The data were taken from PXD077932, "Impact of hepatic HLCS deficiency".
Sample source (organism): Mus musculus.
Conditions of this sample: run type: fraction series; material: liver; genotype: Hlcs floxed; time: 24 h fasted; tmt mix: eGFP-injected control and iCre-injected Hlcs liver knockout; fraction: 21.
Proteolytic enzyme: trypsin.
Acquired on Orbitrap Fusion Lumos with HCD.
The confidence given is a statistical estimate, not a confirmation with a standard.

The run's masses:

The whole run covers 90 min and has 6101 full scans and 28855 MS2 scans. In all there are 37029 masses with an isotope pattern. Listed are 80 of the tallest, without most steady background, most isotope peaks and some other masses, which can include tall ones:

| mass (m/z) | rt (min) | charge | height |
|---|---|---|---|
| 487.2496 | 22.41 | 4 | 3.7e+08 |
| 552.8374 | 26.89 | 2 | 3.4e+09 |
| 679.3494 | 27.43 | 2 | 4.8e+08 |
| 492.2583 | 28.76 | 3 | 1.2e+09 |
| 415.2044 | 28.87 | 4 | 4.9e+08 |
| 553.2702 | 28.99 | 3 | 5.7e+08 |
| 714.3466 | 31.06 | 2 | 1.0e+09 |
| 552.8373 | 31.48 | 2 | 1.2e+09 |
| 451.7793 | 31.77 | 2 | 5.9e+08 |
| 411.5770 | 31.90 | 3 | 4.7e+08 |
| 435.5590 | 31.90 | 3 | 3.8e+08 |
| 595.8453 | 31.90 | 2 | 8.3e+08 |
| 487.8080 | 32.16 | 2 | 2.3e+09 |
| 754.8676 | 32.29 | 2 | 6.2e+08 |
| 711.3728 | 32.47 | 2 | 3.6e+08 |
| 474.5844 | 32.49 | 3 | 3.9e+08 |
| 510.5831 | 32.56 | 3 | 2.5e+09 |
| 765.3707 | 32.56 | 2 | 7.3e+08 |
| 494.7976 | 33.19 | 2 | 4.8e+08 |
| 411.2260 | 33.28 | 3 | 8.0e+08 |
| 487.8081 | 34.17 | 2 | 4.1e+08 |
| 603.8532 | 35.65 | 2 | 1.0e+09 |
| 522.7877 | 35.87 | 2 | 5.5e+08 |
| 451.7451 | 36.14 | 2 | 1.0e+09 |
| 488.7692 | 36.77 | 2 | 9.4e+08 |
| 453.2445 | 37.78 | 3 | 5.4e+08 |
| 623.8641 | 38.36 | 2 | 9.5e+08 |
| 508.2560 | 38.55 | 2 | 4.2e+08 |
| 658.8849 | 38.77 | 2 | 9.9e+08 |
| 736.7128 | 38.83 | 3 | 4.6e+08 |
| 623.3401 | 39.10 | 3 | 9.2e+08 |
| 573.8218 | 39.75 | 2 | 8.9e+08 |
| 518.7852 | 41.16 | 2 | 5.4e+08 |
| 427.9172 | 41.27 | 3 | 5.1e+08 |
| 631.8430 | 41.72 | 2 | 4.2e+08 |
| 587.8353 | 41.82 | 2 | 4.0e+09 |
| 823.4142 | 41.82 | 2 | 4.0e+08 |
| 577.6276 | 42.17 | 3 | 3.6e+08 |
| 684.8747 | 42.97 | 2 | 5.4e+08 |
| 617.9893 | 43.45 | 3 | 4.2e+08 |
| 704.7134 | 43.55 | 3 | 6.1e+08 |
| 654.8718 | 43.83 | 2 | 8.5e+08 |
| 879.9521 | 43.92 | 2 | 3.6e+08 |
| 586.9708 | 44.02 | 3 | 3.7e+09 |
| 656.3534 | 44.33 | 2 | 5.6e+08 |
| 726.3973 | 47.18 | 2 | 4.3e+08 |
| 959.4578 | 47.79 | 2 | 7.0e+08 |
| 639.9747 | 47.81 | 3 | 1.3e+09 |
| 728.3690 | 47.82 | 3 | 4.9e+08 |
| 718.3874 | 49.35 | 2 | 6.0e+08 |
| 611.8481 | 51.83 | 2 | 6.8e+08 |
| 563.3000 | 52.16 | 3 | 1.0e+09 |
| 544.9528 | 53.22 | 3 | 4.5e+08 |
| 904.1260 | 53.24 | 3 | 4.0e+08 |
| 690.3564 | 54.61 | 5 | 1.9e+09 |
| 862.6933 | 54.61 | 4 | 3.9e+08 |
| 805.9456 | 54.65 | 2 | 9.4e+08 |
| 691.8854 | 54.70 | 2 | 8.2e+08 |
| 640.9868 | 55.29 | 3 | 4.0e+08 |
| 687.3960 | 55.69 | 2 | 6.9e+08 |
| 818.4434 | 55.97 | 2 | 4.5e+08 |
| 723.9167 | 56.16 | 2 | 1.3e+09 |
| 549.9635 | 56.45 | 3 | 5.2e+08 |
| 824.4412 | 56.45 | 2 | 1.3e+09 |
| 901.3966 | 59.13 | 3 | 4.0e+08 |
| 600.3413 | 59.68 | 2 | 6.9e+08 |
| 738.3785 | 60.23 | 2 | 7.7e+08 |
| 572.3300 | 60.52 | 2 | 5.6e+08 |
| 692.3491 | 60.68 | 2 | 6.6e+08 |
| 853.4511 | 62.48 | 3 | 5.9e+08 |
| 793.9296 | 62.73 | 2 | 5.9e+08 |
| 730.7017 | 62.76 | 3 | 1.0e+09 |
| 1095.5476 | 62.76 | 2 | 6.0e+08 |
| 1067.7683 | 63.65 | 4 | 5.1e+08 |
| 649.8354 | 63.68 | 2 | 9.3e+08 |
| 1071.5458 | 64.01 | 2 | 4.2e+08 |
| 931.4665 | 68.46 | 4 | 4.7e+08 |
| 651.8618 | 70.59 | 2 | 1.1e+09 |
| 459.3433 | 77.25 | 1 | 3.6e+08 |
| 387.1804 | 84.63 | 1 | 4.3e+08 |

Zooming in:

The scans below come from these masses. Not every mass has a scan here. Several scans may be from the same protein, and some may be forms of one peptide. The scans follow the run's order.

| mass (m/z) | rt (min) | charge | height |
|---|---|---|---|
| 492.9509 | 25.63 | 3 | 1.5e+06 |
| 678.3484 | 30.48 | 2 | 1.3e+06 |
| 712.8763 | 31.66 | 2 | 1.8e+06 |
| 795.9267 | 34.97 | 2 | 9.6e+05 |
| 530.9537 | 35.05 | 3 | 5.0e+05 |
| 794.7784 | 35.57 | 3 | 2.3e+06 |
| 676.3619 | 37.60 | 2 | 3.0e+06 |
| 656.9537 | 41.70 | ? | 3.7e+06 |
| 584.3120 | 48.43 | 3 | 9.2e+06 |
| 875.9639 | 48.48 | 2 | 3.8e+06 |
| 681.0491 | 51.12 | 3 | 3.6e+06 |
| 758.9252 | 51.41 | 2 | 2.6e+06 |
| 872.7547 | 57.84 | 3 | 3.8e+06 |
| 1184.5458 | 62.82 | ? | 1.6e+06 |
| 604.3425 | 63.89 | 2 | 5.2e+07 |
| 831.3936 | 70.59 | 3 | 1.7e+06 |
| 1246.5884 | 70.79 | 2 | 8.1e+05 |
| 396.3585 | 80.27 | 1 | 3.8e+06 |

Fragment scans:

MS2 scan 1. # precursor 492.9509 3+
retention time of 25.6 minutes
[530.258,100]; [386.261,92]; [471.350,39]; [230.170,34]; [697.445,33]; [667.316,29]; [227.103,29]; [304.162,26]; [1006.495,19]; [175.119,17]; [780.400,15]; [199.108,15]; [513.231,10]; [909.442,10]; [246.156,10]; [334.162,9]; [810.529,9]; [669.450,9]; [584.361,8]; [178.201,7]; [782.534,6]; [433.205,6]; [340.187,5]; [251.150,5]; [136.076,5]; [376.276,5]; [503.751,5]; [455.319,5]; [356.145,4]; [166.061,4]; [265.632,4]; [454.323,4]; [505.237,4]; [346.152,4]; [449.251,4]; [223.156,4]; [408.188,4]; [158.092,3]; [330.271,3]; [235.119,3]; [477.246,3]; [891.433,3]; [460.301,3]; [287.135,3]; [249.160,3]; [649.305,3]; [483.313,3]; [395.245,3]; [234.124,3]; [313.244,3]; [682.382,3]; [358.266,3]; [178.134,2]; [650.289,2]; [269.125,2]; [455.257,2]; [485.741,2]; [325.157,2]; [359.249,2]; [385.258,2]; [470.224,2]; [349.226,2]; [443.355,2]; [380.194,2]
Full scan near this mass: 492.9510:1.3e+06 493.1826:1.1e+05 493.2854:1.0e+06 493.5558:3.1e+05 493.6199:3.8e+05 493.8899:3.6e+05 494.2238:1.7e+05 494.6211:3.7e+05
Best hit: IK[TMT6plex]PEIHPEER - 99%
Annotation:
158.092: y1-NH3
175.119: y1
199.108: int PE-CO
223.156: int IH-CO
227.103: int PE
230.170: intact tag
235.119: int HP
251.150: int IH
265.632: y4++
287.135: y2-NH3
304.162: y2
325.157: y5-H2O++
334.162: y5++
340.187: int PEI
349.226: b4++
356.145: int PEE
380.194: int EIH
433.205: y3
443.355: a2
454.323: b2-NH3
455.257: y9+++
455.319: int K[TMT6plex]P
471.350: b2
477.246: int PEIH
503.751: y8++
513.231: y4-NH3
530.258: y4
584.361: int K[TMT6plex]PE
649.305: y5-H2O
650.289: y5-NH3
667.316: y5
669.450: a4
682.382: y9++
697.445: b4
780.400: y6
782.534: a5
810.529: b5
891.433: y7-H2O
909.442: y7
1006.495: y8

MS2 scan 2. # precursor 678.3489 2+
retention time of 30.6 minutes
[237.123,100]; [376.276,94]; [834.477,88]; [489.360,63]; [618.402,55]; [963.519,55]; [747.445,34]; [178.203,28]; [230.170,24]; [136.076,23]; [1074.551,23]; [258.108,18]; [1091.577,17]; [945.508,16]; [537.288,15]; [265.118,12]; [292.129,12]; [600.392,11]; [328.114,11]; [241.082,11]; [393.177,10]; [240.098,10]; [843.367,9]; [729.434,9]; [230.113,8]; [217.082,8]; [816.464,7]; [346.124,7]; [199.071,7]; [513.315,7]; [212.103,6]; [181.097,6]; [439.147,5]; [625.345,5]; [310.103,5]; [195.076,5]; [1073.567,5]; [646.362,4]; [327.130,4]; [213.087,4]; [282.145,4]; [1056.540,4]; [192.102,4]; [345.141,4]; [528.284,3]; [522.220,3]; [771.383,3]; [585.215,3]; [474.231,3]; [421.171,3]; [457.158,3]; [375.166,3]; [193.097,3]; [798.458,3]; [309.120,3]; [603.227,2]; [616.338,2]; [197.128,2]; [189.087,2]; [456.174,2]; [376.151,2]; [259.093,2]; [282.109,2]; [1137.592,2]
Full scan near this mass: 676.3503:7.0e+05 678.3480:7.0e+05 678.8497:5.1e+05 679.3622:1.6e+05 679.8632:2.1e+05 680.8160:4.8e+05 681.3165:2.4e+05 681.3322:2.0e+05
Best hit: TYQESEEIK[TMT6plex] - 99%
Annotation:
136.076: immonium Y
189.087: int ES-CO
199.071: int ES-H2O
217.082: int ES
230.113: int QE-CO
230.170: intact tag
237.123: a2
240.098: int QE-H2O
241.082: int EE-H2O
258.108: int QE
259.093: int EE
265.118: b2
292.129: int YQ
327.130: int QES-H2O
328.114: int ESE-H2O
345.141: int QES
346.124: int ESE
375.166: b3-H2O
376.151: b3-NH3
376.276: y1
393.177: b3
421.171: int YQE
489.360: y2
522.220: b4
537.288: y7-H2O++
600.392: y3-H2O
618.402: y3
729.434: y4-H2O
747.445: y4
816.464: y5-H2O
834.477: y5
945.508: y6-H2O
963.519: y6
1073.567: y7-H2O
1074.551: y7-NH3
1091.577: y7

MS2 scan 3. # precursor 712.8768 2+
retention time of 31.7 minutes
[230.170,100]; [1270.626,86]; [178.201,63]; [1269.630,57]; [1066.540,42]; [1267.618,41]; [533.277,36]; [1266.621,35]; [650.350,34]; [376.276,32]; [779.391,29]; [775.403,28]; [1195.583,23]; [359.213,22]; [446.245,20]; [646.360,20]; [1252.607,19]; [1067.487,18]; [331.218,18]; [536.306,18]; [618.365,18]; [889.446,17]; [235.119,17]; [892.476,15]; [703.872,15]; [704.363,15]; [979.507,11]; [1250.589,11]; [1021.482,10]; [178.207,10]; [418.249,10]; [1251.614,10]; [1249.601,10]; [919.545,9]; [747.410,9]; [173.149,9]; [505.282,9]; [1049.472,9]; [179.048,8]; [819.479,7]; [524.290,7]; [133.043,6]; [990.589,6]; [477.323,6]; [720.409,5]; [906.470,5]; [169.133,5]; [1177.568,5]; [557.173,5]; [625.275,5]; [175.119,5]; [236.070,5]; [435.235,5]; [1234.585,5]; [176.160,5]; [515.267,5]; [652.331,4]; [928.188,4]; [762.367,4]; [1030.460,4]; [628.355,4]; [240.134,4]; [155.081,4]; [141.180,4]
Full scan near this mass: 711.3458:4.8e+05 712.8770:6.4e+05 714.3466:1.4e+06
Best hit: [TMT6plex]-ESSIENC[Carbamidomethyl]K[TMT6plex] - 99%
Annotation:
133.043: immonium C(cam)
230.170: intact tag
331.218: a1
359.213: b1
376.276: y1
418.249: a2
446.245: b2
505.282: a3
515.267: b3-H2O
533.277: b3
536.306: y2
618.365: a4
628.355: b4-H2O
646.360: b4
650.350: y3
703.872: prec-H2O++
704.363: prec-NH3++
747.410: a5
762.367: y4-NH3
775.403: b5
779.391: y4
889.446: b6
892.476: y5
979.507: y6
1021.482: a7
1049.472: b7
1066.540: y7

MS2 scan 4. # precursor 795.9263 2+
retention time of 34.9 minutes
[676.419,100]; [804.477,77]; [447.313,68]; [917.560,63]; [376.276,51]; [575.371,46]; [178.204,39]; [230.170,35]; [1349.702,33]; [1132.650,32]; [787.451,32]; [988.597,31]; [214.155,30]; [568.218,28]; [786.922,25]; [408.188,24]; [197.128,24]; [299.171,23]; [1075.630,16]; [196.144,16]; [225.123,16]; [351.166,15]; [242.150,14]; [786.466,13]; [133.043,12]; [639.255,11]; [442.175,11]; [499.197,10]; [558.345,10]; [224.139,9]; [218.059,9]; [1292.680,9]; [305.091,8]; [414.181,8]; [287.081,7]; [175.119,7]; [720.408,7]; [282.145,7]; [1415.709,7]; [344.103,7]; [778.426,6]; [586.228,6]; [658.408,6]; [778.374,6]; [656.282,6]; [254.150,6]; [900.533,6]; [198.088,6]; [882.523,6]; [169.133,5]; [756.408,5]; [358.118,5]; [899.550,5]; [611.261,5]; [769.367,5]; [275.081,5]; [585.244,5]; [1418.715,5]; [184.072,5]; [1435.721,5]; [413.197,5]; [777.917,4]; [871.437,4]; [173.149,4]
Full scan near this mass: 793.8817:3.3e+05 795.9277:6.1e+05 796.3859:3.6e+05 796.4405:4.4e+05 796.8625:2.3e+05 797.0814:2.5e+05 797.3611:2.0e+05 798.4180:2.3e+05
Best hit: QLGC[Carbamidomethyl]GSALQTQAK[TMT6plex] - 99%
Annotation:
133.043: immonium C(cam)
214.155: a2
218.059: int GC[Carbamidomethyl]
224.139: b2-H2O
225.123: b2-NH3
230.170: intact tag
242.150: b2
275.081: int GC[Carbamidomethyl]G
282.145: b3-NH3
287.081: int C[Carbamidomethyl]GS-H2O
299.171: b3
305.091: int C[Carbamidomethyl]GS
376.276: y1
442.175: b4-NH3
447.313: y2
499.197: b5-NH3
558.345: y3-NH3
575.371: y3
585.244: b6-H2O
586.228: b6-NH3
656.282: b7-H2O
658.408: y4-H2O
676.419: y4
769.367: b8-H2O
786.466: y5-H2O
786.922: prec-H2O++
787.451: y5-NH3
804.477: y5
899.550: y6-H2O
900.533: y6-NH3
917.560: y6
988.597: y7
1075.630: y8
1132.650: y9
1292.680: y10
1349.702: y11

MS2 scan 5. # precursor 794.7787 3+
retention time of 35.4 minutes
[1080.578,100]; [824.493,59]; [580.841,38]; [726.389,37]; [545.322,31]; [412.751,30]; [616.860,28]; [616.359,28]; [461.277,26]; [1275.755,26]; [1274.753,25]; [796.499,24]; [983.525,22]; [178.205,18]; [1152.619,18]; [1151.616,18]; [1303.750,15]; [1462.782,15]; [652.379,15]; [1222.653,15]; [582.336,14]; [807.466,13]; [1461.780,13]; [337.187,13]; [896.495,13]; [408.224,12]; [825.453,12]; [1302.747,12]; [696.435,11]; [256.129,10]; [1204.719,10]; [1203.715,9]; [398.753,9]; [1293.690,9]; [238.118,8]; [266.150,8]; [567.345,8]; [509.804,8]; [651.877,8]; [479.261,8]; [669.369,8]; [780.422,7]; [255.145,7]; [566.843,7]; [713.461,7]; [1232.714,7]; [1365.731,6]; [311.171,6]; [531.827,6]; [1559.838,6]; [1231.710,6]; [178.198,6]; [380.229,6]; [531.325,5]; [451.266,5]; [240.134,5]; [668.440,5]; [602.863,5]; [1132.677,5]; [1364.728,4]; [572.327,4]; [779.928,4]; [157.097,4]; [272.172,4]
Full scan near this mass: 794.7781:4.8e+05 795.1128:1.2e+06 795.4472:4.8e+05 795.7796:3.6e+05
Best hit: [TMT6plex]-RAPAAQPPAAAAPSAVGSPAAAPR - 99%
Annotation:
157.097: int VG
238.118: int APS-H2O
240.134: int APA
255.145: y2-NH3
256.129: int APS
266.150: int PPA
272.172: y2
311.171: int APAA
337.187: int PPAA
408.224: int PPAAA
412.751: b6++
461.277: b7++
479.261: int PPAAAA
509.804: b8++
545.322: b9++
572.327: b10-NH3++
580.841: b10++
582.336: y6
616.359: b11++
616.860: b11++ 13C
651.877: b12++
668.440: a5
669.369: y7
696.435: b5
726.389: y8
796.499: a6
807.466: b6-NH3
824.493: b6
825.453: y9
896.495: y10
983.525: y11
1080.578: y12
1151.616: y13
1152.619: y13 13C
1203.715: a11
1204.719: a11 13C
1222.653: y14
1231.710: b11
1232.714: b11 13C
1274.753: a12
1275.755: a12 13C
1293.690: y15
1302.747: b12
1303.750: b12 13C
1364.728: y16
1365.731: y16 13C
1461.780: y17
1462.782: y17 13C

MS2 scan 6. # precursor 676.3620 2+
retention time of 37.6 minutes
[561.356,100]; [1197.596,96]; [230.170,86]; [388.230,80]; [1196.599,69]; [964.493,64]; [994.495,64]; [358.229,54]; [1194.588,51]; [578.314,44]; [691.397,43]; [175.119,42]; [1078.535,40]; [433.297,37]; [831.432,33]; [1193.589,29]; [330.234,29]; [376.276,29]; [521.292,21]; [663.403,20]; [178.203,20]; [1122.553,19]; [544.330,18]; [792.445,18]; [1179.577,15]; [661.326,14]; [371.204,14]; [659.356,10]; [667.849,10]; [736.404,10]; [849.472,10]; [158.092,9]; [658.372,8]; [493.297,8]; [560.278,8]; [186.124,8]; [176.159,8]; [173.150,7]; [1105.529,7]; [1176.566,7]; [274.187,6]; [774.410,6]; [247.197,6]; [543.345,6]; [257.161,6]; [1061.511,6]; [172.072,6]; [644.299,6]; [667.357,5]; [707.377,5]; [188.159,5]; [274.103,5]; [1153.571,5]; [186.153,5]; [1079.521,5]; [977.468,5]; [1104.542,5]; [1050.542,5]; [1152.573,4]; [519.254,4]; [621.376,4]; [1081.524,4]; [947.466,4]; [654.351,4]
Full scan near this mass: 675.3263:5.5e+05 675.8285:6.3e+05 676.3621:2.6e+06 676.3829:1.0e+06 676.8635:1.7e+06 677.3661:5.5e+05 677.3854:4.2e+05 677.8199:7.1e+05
Best hit: [TMT6plex]-QYGITGDNVR - 99%
Annotation:
158.092: y1-NH3
175.119: y1
230.170: intact tag
257.161: y2-NH3
274.103: int TGD
274.187: y2
330.234: a1
358.229: b1
371.204: y3-NH3
388.230: y3
493.297: a2
521.292: b2
560.278: y5
578.314: b3
644.299: y6-NH3
661.326: y6
663.403: a4
667.357: prec-H2O++
667.849: prec-NH3++
691.397: b4
774.410: y7
792.445: b5
831.432: y8
849.472: b6
947.466: b7-NH3
964.493: b7
977.468: y9-NH3
994.495: y9
1050.542: a8
1061.511: b8-NH3
1078.535: b8

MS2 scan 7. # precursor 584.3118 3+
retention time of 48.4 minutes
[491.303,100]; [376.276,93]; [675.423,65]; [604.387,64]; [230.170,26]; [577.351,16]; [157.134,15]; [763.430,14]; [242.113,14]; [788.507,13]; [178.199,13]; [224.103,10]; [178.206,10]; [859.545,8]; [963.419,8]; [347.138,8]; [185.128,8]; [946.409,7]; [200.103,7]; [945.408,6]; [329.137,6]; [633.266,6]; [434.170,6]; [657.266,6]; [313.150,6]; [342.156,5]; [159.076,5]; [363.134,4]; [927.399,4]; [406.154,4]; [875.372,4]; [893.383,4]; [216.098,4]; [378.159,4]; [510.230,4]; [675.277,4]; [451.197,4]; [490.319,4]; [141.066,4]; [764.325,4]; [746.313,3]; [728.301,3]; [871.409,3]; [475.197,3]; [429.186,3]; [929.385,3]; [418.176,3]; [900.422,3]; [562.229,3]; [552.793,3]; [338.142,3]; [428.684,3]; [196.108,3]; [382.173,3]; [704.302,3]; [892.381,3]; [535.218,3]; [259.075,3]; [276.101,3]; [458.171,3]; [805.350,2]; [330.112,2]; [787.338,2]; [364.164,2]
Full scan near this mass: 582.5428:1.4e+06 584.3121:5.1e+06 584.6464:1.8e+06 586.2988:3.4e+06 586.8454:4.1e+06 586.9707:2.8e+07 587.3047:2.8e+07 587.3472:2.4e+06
Best hit: GTTASQM[Oxidation]AQALALDK[TMT6plex] - 99%
Annotation:
141.066: b2-H2O
157.134: int AL-CO
159.076: b2
185.128: int AL
200.103: int AQ
216.098: int SQ
230.170: intact tag
242.113: b3-H2O
276.101: int QM[Oxidation]
313.150: b4-H2O
347.138: int QM[Oxidation]A
363.134: int SQM[Oxidation]
376.276: y1
418.176: int M[Oxidation]AQA
434.170: int ASQM[Oxidation]
475.197: int QM[Oxidation]AQ
491.303: y2
604.387: y3
675.277: b7-H2O
675.423: y4
746.313: b8-H2O
764.325: b8
788.507: y5
859.545: y6
892.381: b9
945.408: b10-H2O
946.409: b10-H2O 13C
963.419: b10

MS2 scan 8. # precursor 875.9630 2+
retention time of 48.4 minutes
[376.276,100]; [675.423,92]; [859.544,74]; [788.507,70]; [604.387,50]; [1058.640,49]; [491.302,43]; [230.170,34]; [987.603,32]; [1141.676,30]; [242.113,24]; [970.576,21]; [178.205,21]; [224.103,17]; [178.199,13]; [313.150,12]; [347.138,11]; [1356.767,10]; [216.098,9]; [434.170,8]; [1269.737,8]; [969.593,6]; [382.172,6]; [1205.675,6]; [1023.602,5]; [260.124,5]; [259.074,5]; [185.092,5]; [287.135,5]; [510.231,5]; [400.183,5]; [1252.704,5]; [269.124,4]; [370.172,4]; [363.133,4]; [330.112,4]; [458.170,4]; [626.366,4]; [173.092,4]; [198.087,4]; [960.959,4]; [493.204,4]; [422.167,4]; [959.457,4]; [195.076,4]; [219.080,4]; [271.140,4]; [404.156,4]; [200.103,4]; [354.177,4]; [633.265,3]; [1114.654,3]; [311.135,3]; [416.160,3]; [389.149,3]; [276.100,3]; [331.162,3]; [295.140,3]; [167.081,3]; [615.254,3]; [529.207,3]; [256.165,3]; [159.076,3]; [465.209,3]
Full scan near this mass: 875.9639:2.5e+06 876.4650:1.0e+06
Same neutral mass as scan 7, at another charge and at about the same time. Recurring here: that scan's b2, y1, y2, y3, y4, y5 and y6.
Best hit: GTTASQM[Oxidation]AQALALDK[TMT6plex] - 99%
Annotation:
159.076: b2
173.092: int TA
198.087: int SQ-H2O
200.103: int AQ
216.098: int SQ
219.080: int M[Oxidation]A
230.170: intact tag
242.113: b3-H2O
256.165: int ALA
260.124: b3
269.124: int ASQ-H2O
271.140: int AQA
276.100: int QM[Oxidation]
287.135: int ASQ
313.150: b4-H2O
331.162: b4
347.138: int QM[Oxidation]A
363.133: int SQM[Oxidation]
376.276: y1
400.183: b5-H2O
434.170: int ASQM[Oxidation]
491.302: y2
604.387: y3
675.423: y4
788.507: y5
859.544: y6
969.593: y7-H2O
970.576: y7-NH3
987.603: y7
1058.640: y8
1141.676: y9-CH4SO
1205.675: y9
1269.737: y10-CH4SO
1356.767: y11-CH4SO

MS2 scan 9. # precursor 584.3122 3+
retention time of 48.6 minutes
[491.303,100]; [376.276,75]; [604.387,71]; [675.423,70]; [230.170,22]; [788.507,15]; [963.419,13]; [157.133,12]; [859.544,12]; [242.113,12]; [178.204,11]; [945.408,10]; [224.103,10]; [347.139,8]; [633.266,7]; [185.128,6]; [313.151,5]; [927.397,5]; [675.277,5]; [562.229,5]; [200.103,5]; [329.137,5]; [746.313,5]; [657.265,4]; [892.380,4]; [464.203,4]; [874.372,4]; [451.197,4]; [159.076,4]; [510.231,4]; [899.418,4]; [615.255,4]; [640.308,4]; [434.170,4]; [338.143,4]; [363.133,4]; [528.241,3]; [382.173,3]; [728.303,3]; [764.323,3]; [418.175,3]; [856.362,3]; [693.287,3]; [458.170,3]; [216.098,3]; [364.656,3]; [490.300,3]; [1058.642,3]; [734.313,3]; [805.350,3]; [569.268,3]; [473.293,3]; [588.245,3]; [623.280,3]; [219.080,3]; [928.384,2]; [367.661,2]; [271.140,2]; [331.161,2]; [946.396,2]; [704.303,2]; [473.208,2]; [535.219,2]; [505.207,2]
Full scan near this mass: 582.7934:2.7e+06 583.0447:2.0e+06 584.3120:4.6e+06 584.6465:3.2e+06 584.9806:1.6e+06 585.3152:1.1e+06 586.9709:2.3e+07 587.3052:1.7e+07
The same precursor as scan 7 and at about the same time. Recurring here: that scan's b9, b10, y1, y2, y3, y4, y5 and y6.
Best hit: GTTASQM[Oxidation]AQALALDK[TMT6plex] - 99%
Annotation:
157.133: int AL-CO
159.076: b2
185.128: int AL
200.103: int AQ
216.098: int SQ
219.080: int M[Oxidation]A
230.170: intact tag
242.113: b3-H2O
271.140: int AQA
313.151: b4-H2O
331.161: b4
347.139: int QM[Oxidation]A
363.133: int SQM[Oxidation]
376.276: y1
418.175: int M[Oxidation]AQA
434.170: int ASQM[Oxidation]
473.293: y2-H2O
491.303: y2
528.241: b6-H2O
604.387: y3
675.277: b7-H2O
675.423: y4
693.287: b7
746.313: b8-H2O
764.323: b8
788.507: y5
859.544: y6
874.372: b9-H2O
892.380: b9
899.418: b10-CH4SO
945.408: b10-H2O
946.396: b10-NH3
963.419: b10
1058.642: y8

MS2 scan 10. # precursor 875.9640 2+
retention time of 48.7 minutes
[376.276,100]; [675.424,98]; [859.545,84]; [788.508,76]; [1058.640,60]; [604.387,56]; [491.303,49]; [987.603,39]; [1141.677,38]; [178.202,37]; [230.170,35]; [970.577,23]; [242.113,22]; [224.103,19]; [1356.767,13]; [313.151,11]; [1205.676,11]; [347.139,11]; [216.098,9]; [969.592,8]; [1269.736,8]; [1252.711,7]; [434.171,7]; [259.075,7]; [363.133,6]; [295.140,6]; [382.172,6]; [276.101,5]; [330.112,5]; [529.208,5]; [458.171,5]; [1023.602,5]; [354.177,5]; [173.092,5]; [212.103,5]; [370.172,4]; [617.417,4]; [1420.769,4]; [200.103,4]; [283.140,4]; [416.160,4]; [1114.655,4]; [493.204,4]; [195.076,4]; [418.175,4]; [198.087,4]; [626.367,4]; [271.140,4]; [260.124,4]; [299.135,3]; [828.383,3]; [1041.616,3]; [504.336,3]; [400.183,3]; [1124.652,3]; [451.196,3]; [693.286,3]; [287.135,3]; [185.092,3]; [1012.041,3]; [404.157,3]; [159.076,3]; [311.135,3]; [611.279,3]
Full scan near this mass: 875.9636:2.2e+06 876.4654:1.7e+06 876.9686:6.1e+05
Same neutral mass as scan 7, in a different charge state and at about the same time. Shared peaks include scan 7's b2, y1, y2, y3, y4, y5 and y6.
Best hit: GTTASQM[Oxidation]AQALALDK[TMT6plex] - 99%
Annotation:
159.076: b2
173.092: int TA
198.087: int SQ-H2O
200.103: int AQ
216.098: int SQ
230.170: intact tag
242.113: b3-H2O
260.124: b3
271.140: int AQA
276.101: int QM[Oxidation]
287.135: int ASQ
313.151: b4-H2O
347.139: int QM[Oxidation]A
363.133: int SQM[Oxidation]
376.276: y1
400.183: b5-H2O
418.175: int M[Oxidation]AQA
434.171: int ASQM[Oxidation]
491.303: y2
604.387: y3
675.424: y4
693.286: b7
788.508: y5
828.383: b9-CH4SO
859.545: y6
969.592: y7-H2O
970.577: y7-NH3
987.603: y7
1041.616: y8-NH3
1058.640: y8
1141.677: y9-CH4SO
1205.676: y9
1269.736: y10-CH4SO
1356.767: y11-CH4SO
1420.769: y11

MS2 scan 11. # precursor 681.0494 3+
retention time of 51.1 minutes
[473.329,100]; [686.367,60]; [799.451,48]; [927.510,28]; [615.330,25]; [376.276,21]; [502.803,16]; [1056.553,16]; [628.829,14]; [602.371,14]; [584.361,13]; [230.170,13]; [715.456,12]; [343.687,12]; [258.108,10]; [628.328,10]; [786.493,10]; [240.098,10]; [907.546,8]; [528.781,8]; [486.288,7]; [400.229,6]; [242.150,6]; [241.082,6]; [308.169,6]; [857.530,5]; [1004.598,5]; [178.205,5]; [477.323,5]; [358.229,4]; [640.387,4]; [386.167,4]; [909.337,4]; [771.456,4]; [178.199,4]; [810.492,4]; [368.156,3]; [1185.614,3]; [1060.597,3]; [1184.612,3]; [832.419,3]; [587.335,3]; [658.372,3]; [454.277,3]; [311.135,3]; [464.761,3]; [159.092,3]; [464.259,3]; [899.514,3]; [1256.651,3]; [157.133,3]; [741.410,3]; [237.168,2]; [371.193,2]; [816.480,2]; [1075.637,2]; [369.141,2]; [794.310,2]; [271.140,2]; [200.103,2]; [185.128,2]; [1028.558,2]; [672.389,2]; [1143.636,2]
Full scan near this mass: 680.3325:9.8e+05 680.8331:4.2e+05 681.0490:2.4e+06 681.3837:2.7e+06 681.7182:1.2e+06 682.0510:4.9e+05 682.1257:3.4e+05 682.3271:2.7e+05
Best hit: [TMT6plex]-QQEALQEQAALEPK[TMT6plex] - 99%
Annotation:
157.133: int AL-CO
185.128: int AL
200.103: int QA
230.170: intact tag
237.168: y2++
240.098: int QE-H2O
242.150: int LQ
258.108: int QE
271.140: int QAA
358.229: b1
368.156: int QEQ-H2O
371.193: int LQE
376.276: y1
386.167: int QEQ
473.329: y2
486.288: b2
584.361: y3-H2O
587.335: a3
602.371: y3
615.330: b3
658.372: a4
686.367: b4
715.456: y4
771.456: a5
786.493: y5
799.451: b5
857.530: y6
899.514: a6
927.510: b6
1028.558: a7
1056.553: b7
1184.612: b8
1185.614: b8 13C

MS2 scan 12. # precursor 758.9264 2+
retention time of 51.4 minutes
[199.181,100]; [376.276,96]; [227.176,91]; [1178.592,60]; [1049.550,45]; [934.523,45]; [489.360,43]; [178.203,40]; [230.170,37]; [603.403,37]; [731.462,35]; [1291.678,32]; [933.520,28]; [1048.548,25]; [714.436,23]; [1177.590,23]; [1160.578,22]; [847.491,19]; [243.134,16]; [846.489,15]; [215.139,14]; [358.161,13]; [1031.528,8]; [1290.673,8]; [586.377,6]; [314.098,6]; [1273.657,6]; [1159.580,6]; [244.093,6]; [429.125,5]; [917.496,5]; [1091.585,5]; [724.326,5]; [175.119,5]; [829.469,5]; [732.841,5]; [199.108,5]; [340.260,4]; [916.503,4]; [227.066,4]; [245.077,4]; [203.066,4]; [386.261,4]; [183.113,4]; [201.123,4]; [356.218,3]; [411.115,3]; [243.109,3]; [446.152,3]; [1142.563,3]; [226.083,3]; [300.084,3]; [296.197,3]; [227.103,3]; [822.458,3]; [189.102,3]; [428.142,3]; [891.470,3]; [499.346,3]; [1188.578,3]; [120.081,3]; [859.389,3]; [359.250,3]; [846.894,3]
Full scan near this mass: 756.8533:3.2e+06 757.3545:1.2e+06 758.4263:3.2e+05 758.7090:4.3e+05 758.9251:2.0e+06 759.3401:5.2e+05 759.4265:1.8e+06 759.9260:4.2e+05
Best hit: ILIEDSDQNLK[TMT6plex] - 99%
Annotation:
199.181: a2
203.066: int DS
215.139: int IE-CO
227.066: int ED-H2O
227.176: b2
230.170: intact tag
243.109: int QN
243.134: int IE
244.093: int DQ
245.077: int ED
340.260: b3
356.218: int LIE
358.161: int IED
359.250: y1-NH3
376.276: y1
446.152: int DSDQ
489.360: y2
586.377: y3-NH3
603.403: y3
714.436: y4-NH3
731.462: y4
829.469: y5-NH3
846.489: y5
916.503: y6-NH3
933.520: y6
1031.528: y7-NH3
1048.548: y7
1159.580: y8-H2O
1177.590: y8
1273.657: y9-NH3
1290.673: y9

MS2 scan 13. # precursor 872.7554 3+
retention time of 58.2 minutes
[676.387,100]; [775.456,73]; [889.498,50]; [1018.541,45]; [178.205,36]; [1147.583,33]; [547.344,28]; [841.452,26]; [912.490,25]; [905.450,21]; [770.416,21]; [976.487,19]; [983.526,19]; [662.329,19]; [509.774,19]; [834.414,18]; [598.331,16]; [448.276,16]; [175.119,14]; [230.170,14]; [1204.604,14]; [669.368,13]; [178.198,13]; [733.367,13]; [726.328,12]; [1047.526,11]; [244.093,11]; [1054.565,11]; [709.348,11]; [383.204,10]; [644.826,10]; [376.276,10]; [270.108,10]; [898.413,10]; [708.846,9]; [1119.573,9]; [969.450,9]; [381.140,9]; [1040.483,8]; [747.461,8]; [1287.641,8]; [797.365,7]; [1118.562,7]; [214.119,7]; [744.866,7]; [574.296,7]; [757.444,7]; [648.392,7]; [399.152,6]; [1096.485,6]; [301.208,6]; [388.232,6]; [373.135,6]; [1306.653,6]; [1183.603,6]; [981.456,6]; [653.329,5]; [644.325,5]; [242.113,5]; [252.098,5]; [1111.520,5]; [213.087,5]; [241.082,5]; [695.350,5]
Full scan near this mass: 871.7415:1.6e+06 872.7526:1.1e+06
Best hit: [TMT6plex]-AFVEVNEEGTEAAAATAGM[Oxidation]M[Oxidation]TVR - 99%
Annotation:
175.119: y1
214.119: int VN
230.170: intact tag
244.093: int NE
301.208: b1
373.135: int NEE
448.276: b2
547.344: b3
648.392: a4
662.329: y6-CH4SO
676.387: b4
726.328: y6
733.367: y7-CH4SO
747.461: a5
757.444: b5-H2O
775.456: b5
797.365: y7
834.414: y8-CH4SO
889.498: b6
898.413: y8
905.450: y9-CH4SO
969.450: y9
976.487: y10-CH4SO
1018.541: b7
1040.483: y10
1047.526: y11-CH4SO
1111.520: y11
1118.562: y12-CH4SO
1119.573: y12-CH4SO 13C
1147.583: b8
1204.604: b9
1287.641: b10-H2O

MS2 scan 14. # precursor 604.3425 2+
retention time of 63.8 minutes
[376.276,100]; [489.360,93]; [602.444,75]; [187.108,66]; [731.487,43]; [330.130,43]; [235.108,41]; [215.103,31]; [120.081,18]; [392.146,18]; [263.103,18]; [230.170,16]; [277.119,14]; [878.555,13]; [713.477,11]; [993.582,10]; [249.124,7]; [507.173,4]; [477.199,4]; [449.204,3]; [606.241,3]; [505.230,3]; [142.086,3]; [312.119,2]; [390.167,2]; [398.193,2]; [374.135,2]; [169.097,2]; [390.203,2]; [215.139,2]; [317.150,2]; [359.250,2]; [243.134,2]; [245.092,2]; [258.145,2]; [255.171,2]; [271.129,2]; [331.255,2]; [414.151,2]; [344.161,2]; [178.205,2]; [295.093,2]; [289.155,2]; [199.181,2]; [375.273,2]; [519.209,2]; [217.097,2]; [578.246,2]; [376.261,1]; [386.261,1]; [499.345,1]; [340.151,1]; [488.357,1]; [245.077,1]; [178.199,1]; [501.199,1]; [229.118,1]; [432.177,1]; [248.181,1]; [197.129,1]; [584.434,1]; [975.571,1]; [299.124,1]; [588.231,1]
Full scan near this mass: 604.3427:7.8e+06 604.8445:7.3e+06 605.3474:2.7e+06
Best hit: unidentified

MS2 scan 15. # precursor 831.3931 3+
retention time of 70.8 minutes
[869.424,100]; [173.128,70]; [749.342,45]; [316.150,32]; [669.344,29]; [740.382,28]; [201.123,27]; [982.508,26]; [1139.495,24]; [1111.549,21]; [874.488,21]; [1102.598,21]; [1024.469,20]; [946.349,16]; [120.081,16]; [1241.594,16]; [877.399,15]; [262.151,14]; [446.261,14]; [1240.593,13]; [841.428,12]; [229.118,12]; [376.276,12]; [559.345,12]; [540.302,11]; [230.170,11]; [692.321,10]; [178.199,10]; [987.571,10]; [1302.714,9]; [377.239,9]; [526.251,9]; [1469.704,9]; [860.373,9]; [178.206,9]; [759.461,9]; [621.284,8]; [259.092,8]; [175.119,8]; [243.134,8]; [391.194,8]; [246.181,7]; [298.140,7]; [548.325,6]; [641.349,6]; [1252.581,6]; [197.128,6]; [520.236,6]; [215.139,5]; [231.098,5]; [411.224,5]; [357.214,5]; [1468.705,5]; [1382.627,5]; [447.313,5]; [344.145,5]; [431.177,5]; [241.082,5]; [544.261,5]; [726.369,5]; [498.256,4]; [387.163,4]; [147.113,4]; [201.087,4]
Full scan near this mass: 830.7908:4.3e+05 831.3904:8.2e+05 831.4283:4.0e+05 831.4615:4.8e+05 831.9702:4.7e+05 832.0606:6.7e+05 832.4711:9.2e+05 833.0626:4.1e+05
Best hit: [TMT6plex]-FYEAELEELDFQGATEESR - 99%
Annotation:
120.081: immonium F
175.119: y1
201.087: int EA
201.123: int LD-CO
215.139: int EL-CO
229.118: int LD
230.170: intact tag
231.098: int TE
241.082: int EE-H2O
243.134: int EL
259.092: int EE
262.151: y2
377.239: b1
391.194: y3
431.177: int ATEE
520.236: y4
540.302: b2
621.284: y5
641.349: a3
669.344: b3
692.321: y6
740.382: b4
749.342: y7
841.428: a5
860.373: y8-NH3
869.424: b5
877.399: y8
982.508: b6
1024.469: y9
1111.549: b7
1139.495: y10
1240.593: b8
1241.594: b8 13C
1252.581: y11
1468.705: b10

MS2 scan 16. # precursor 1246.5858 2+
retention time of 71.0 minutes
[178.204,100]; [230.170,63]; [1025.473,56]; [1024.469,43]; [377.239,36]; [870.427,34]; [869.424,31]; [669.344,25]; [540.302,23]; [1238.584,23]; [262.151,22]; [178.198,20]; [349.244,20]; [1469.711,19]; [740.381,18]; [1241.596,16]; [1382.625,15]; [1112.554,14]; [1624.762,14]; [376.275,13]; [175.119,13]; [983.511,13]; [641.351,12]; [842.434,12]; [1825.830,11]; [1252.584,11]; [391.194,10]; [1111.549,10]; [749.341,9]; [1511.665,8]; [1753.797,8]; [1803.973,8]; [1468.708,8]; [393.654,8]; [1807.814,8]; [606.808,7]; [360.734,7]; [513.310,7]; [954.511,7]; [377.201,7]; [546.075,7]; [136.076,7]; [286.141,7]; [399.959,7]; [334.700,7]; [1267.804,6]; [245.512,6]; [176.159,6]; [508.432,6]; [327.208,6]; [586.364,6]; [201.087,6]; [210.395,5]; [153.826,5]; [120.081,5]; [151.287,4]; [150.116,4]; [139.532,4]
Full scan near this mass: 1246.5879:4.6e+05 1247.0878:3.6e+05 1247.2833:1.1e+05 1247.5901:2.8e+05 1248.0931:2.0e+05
The same neutral mass as scan 15, in a different charge state and at about the same time. Shared peaks include scan 15's b7, b10, y1, y2, y3, y7, y9 and y11.
Best hit: [TMT6plex]-FYEAELEELDFQGATEESR - 99%
Annotation:
120.081: immonium F
136.076: immonium Y
175.119: y1
230.170: intact tag
262.151: y2
349.244: a1
377.239: b1
391.194: y3
540.302: b2
641.351: a3
669.344: b3
740.381: b4
749.341: y7
869.424: b5
870.427: b5 13C
1024.469: y9
1111.549: b7
1252.584: y11
1468.708: b10

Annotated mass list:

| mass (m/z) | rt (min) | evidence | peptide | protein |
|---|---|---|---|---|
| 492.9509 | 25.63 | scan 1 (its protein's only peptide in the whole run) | IK[TMT6plex]PEIHPEER | Csde1 (rests on one peptide) |
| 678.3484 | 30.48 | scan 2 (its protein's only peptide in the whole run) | TYQESEEIK[TMT6plex] | Ccdc186 (rests on one peptide) |
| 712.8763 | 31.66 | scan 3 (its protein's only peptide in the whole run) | [TMT6plex]-ESSIENC[Carbamidomethyl]K[TMT6plex] | Msr1 (rests on one peptide) |
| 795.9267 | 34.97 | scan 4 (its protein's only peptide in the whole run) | QLGC[Carbamidomethyl]GSALQTQAK[TMT6plex] | Cd163 (rests on one peptide) |
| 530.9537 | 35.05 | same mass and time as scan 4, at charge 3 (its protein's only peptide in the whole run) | QLGC[Carbamidomethyl]GSALQTQAK[TMT6plex] | Cd163 (rests on one peptide) |
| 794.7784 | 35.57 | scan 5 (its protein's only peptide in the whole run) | [TMT6plex]-RAPAAQPPAAAAPSAVGSPAAAPR | Chchd2 (rests on one peptide) |
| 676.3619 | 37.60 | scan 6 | [TMT6plex]-QYGITGDNVR | Cdk5rap3 |
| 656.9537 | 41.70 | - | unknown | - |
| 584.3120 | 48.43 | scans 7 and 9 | GTTASQM[Oxidation]AQALALDK[TMT6plex] | Serpinb6 |
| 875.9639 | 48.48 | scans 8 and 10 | GTTASQM[Oxidation]AQALALDK[TMT6plex] | Serpinb6 |
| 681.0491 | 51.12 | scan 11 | [TMT6plex]-QQEALQEQAALEPK[TMT6plex] | Cdk5rap3 |
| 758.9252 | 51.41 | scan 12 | ILIEDSDQNLK[TMT6plex] | Ap3d1 |
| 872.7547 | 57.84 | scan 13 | [TMT6plex]-AFVEVNEEGTEAAAATAGM[Oxidation]M[Oxidation]TVR | Serpinb6 |
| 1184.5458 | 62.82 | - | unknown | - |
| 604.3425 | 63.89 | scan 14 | unknown | - |
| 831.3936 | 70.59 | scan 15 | [TMT6plex]-FYEAELEELDFQGATEESR | Serpinb6 |
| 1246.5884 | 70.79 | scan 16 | [TMT6plex]-FYEAELEELDFQGATEESR | Serpinb6 |
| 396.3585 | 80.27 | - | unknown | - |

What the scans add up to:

- Scans 6 and 11: 2 peptides of CDK5 regulatory subunit-associated protein 3 (Cdk5rap3, Q99LM2). These scans cover residues 167-176 and 455-468 of its 503 residues.
- Scans 7, 8, 9, 10, 13, 15 and 16: 3 peptides of Serpin B6 (Serpinb6, Q60854). These scans cover residues 47-61, 115-133 and 321-343 of its 378 residues.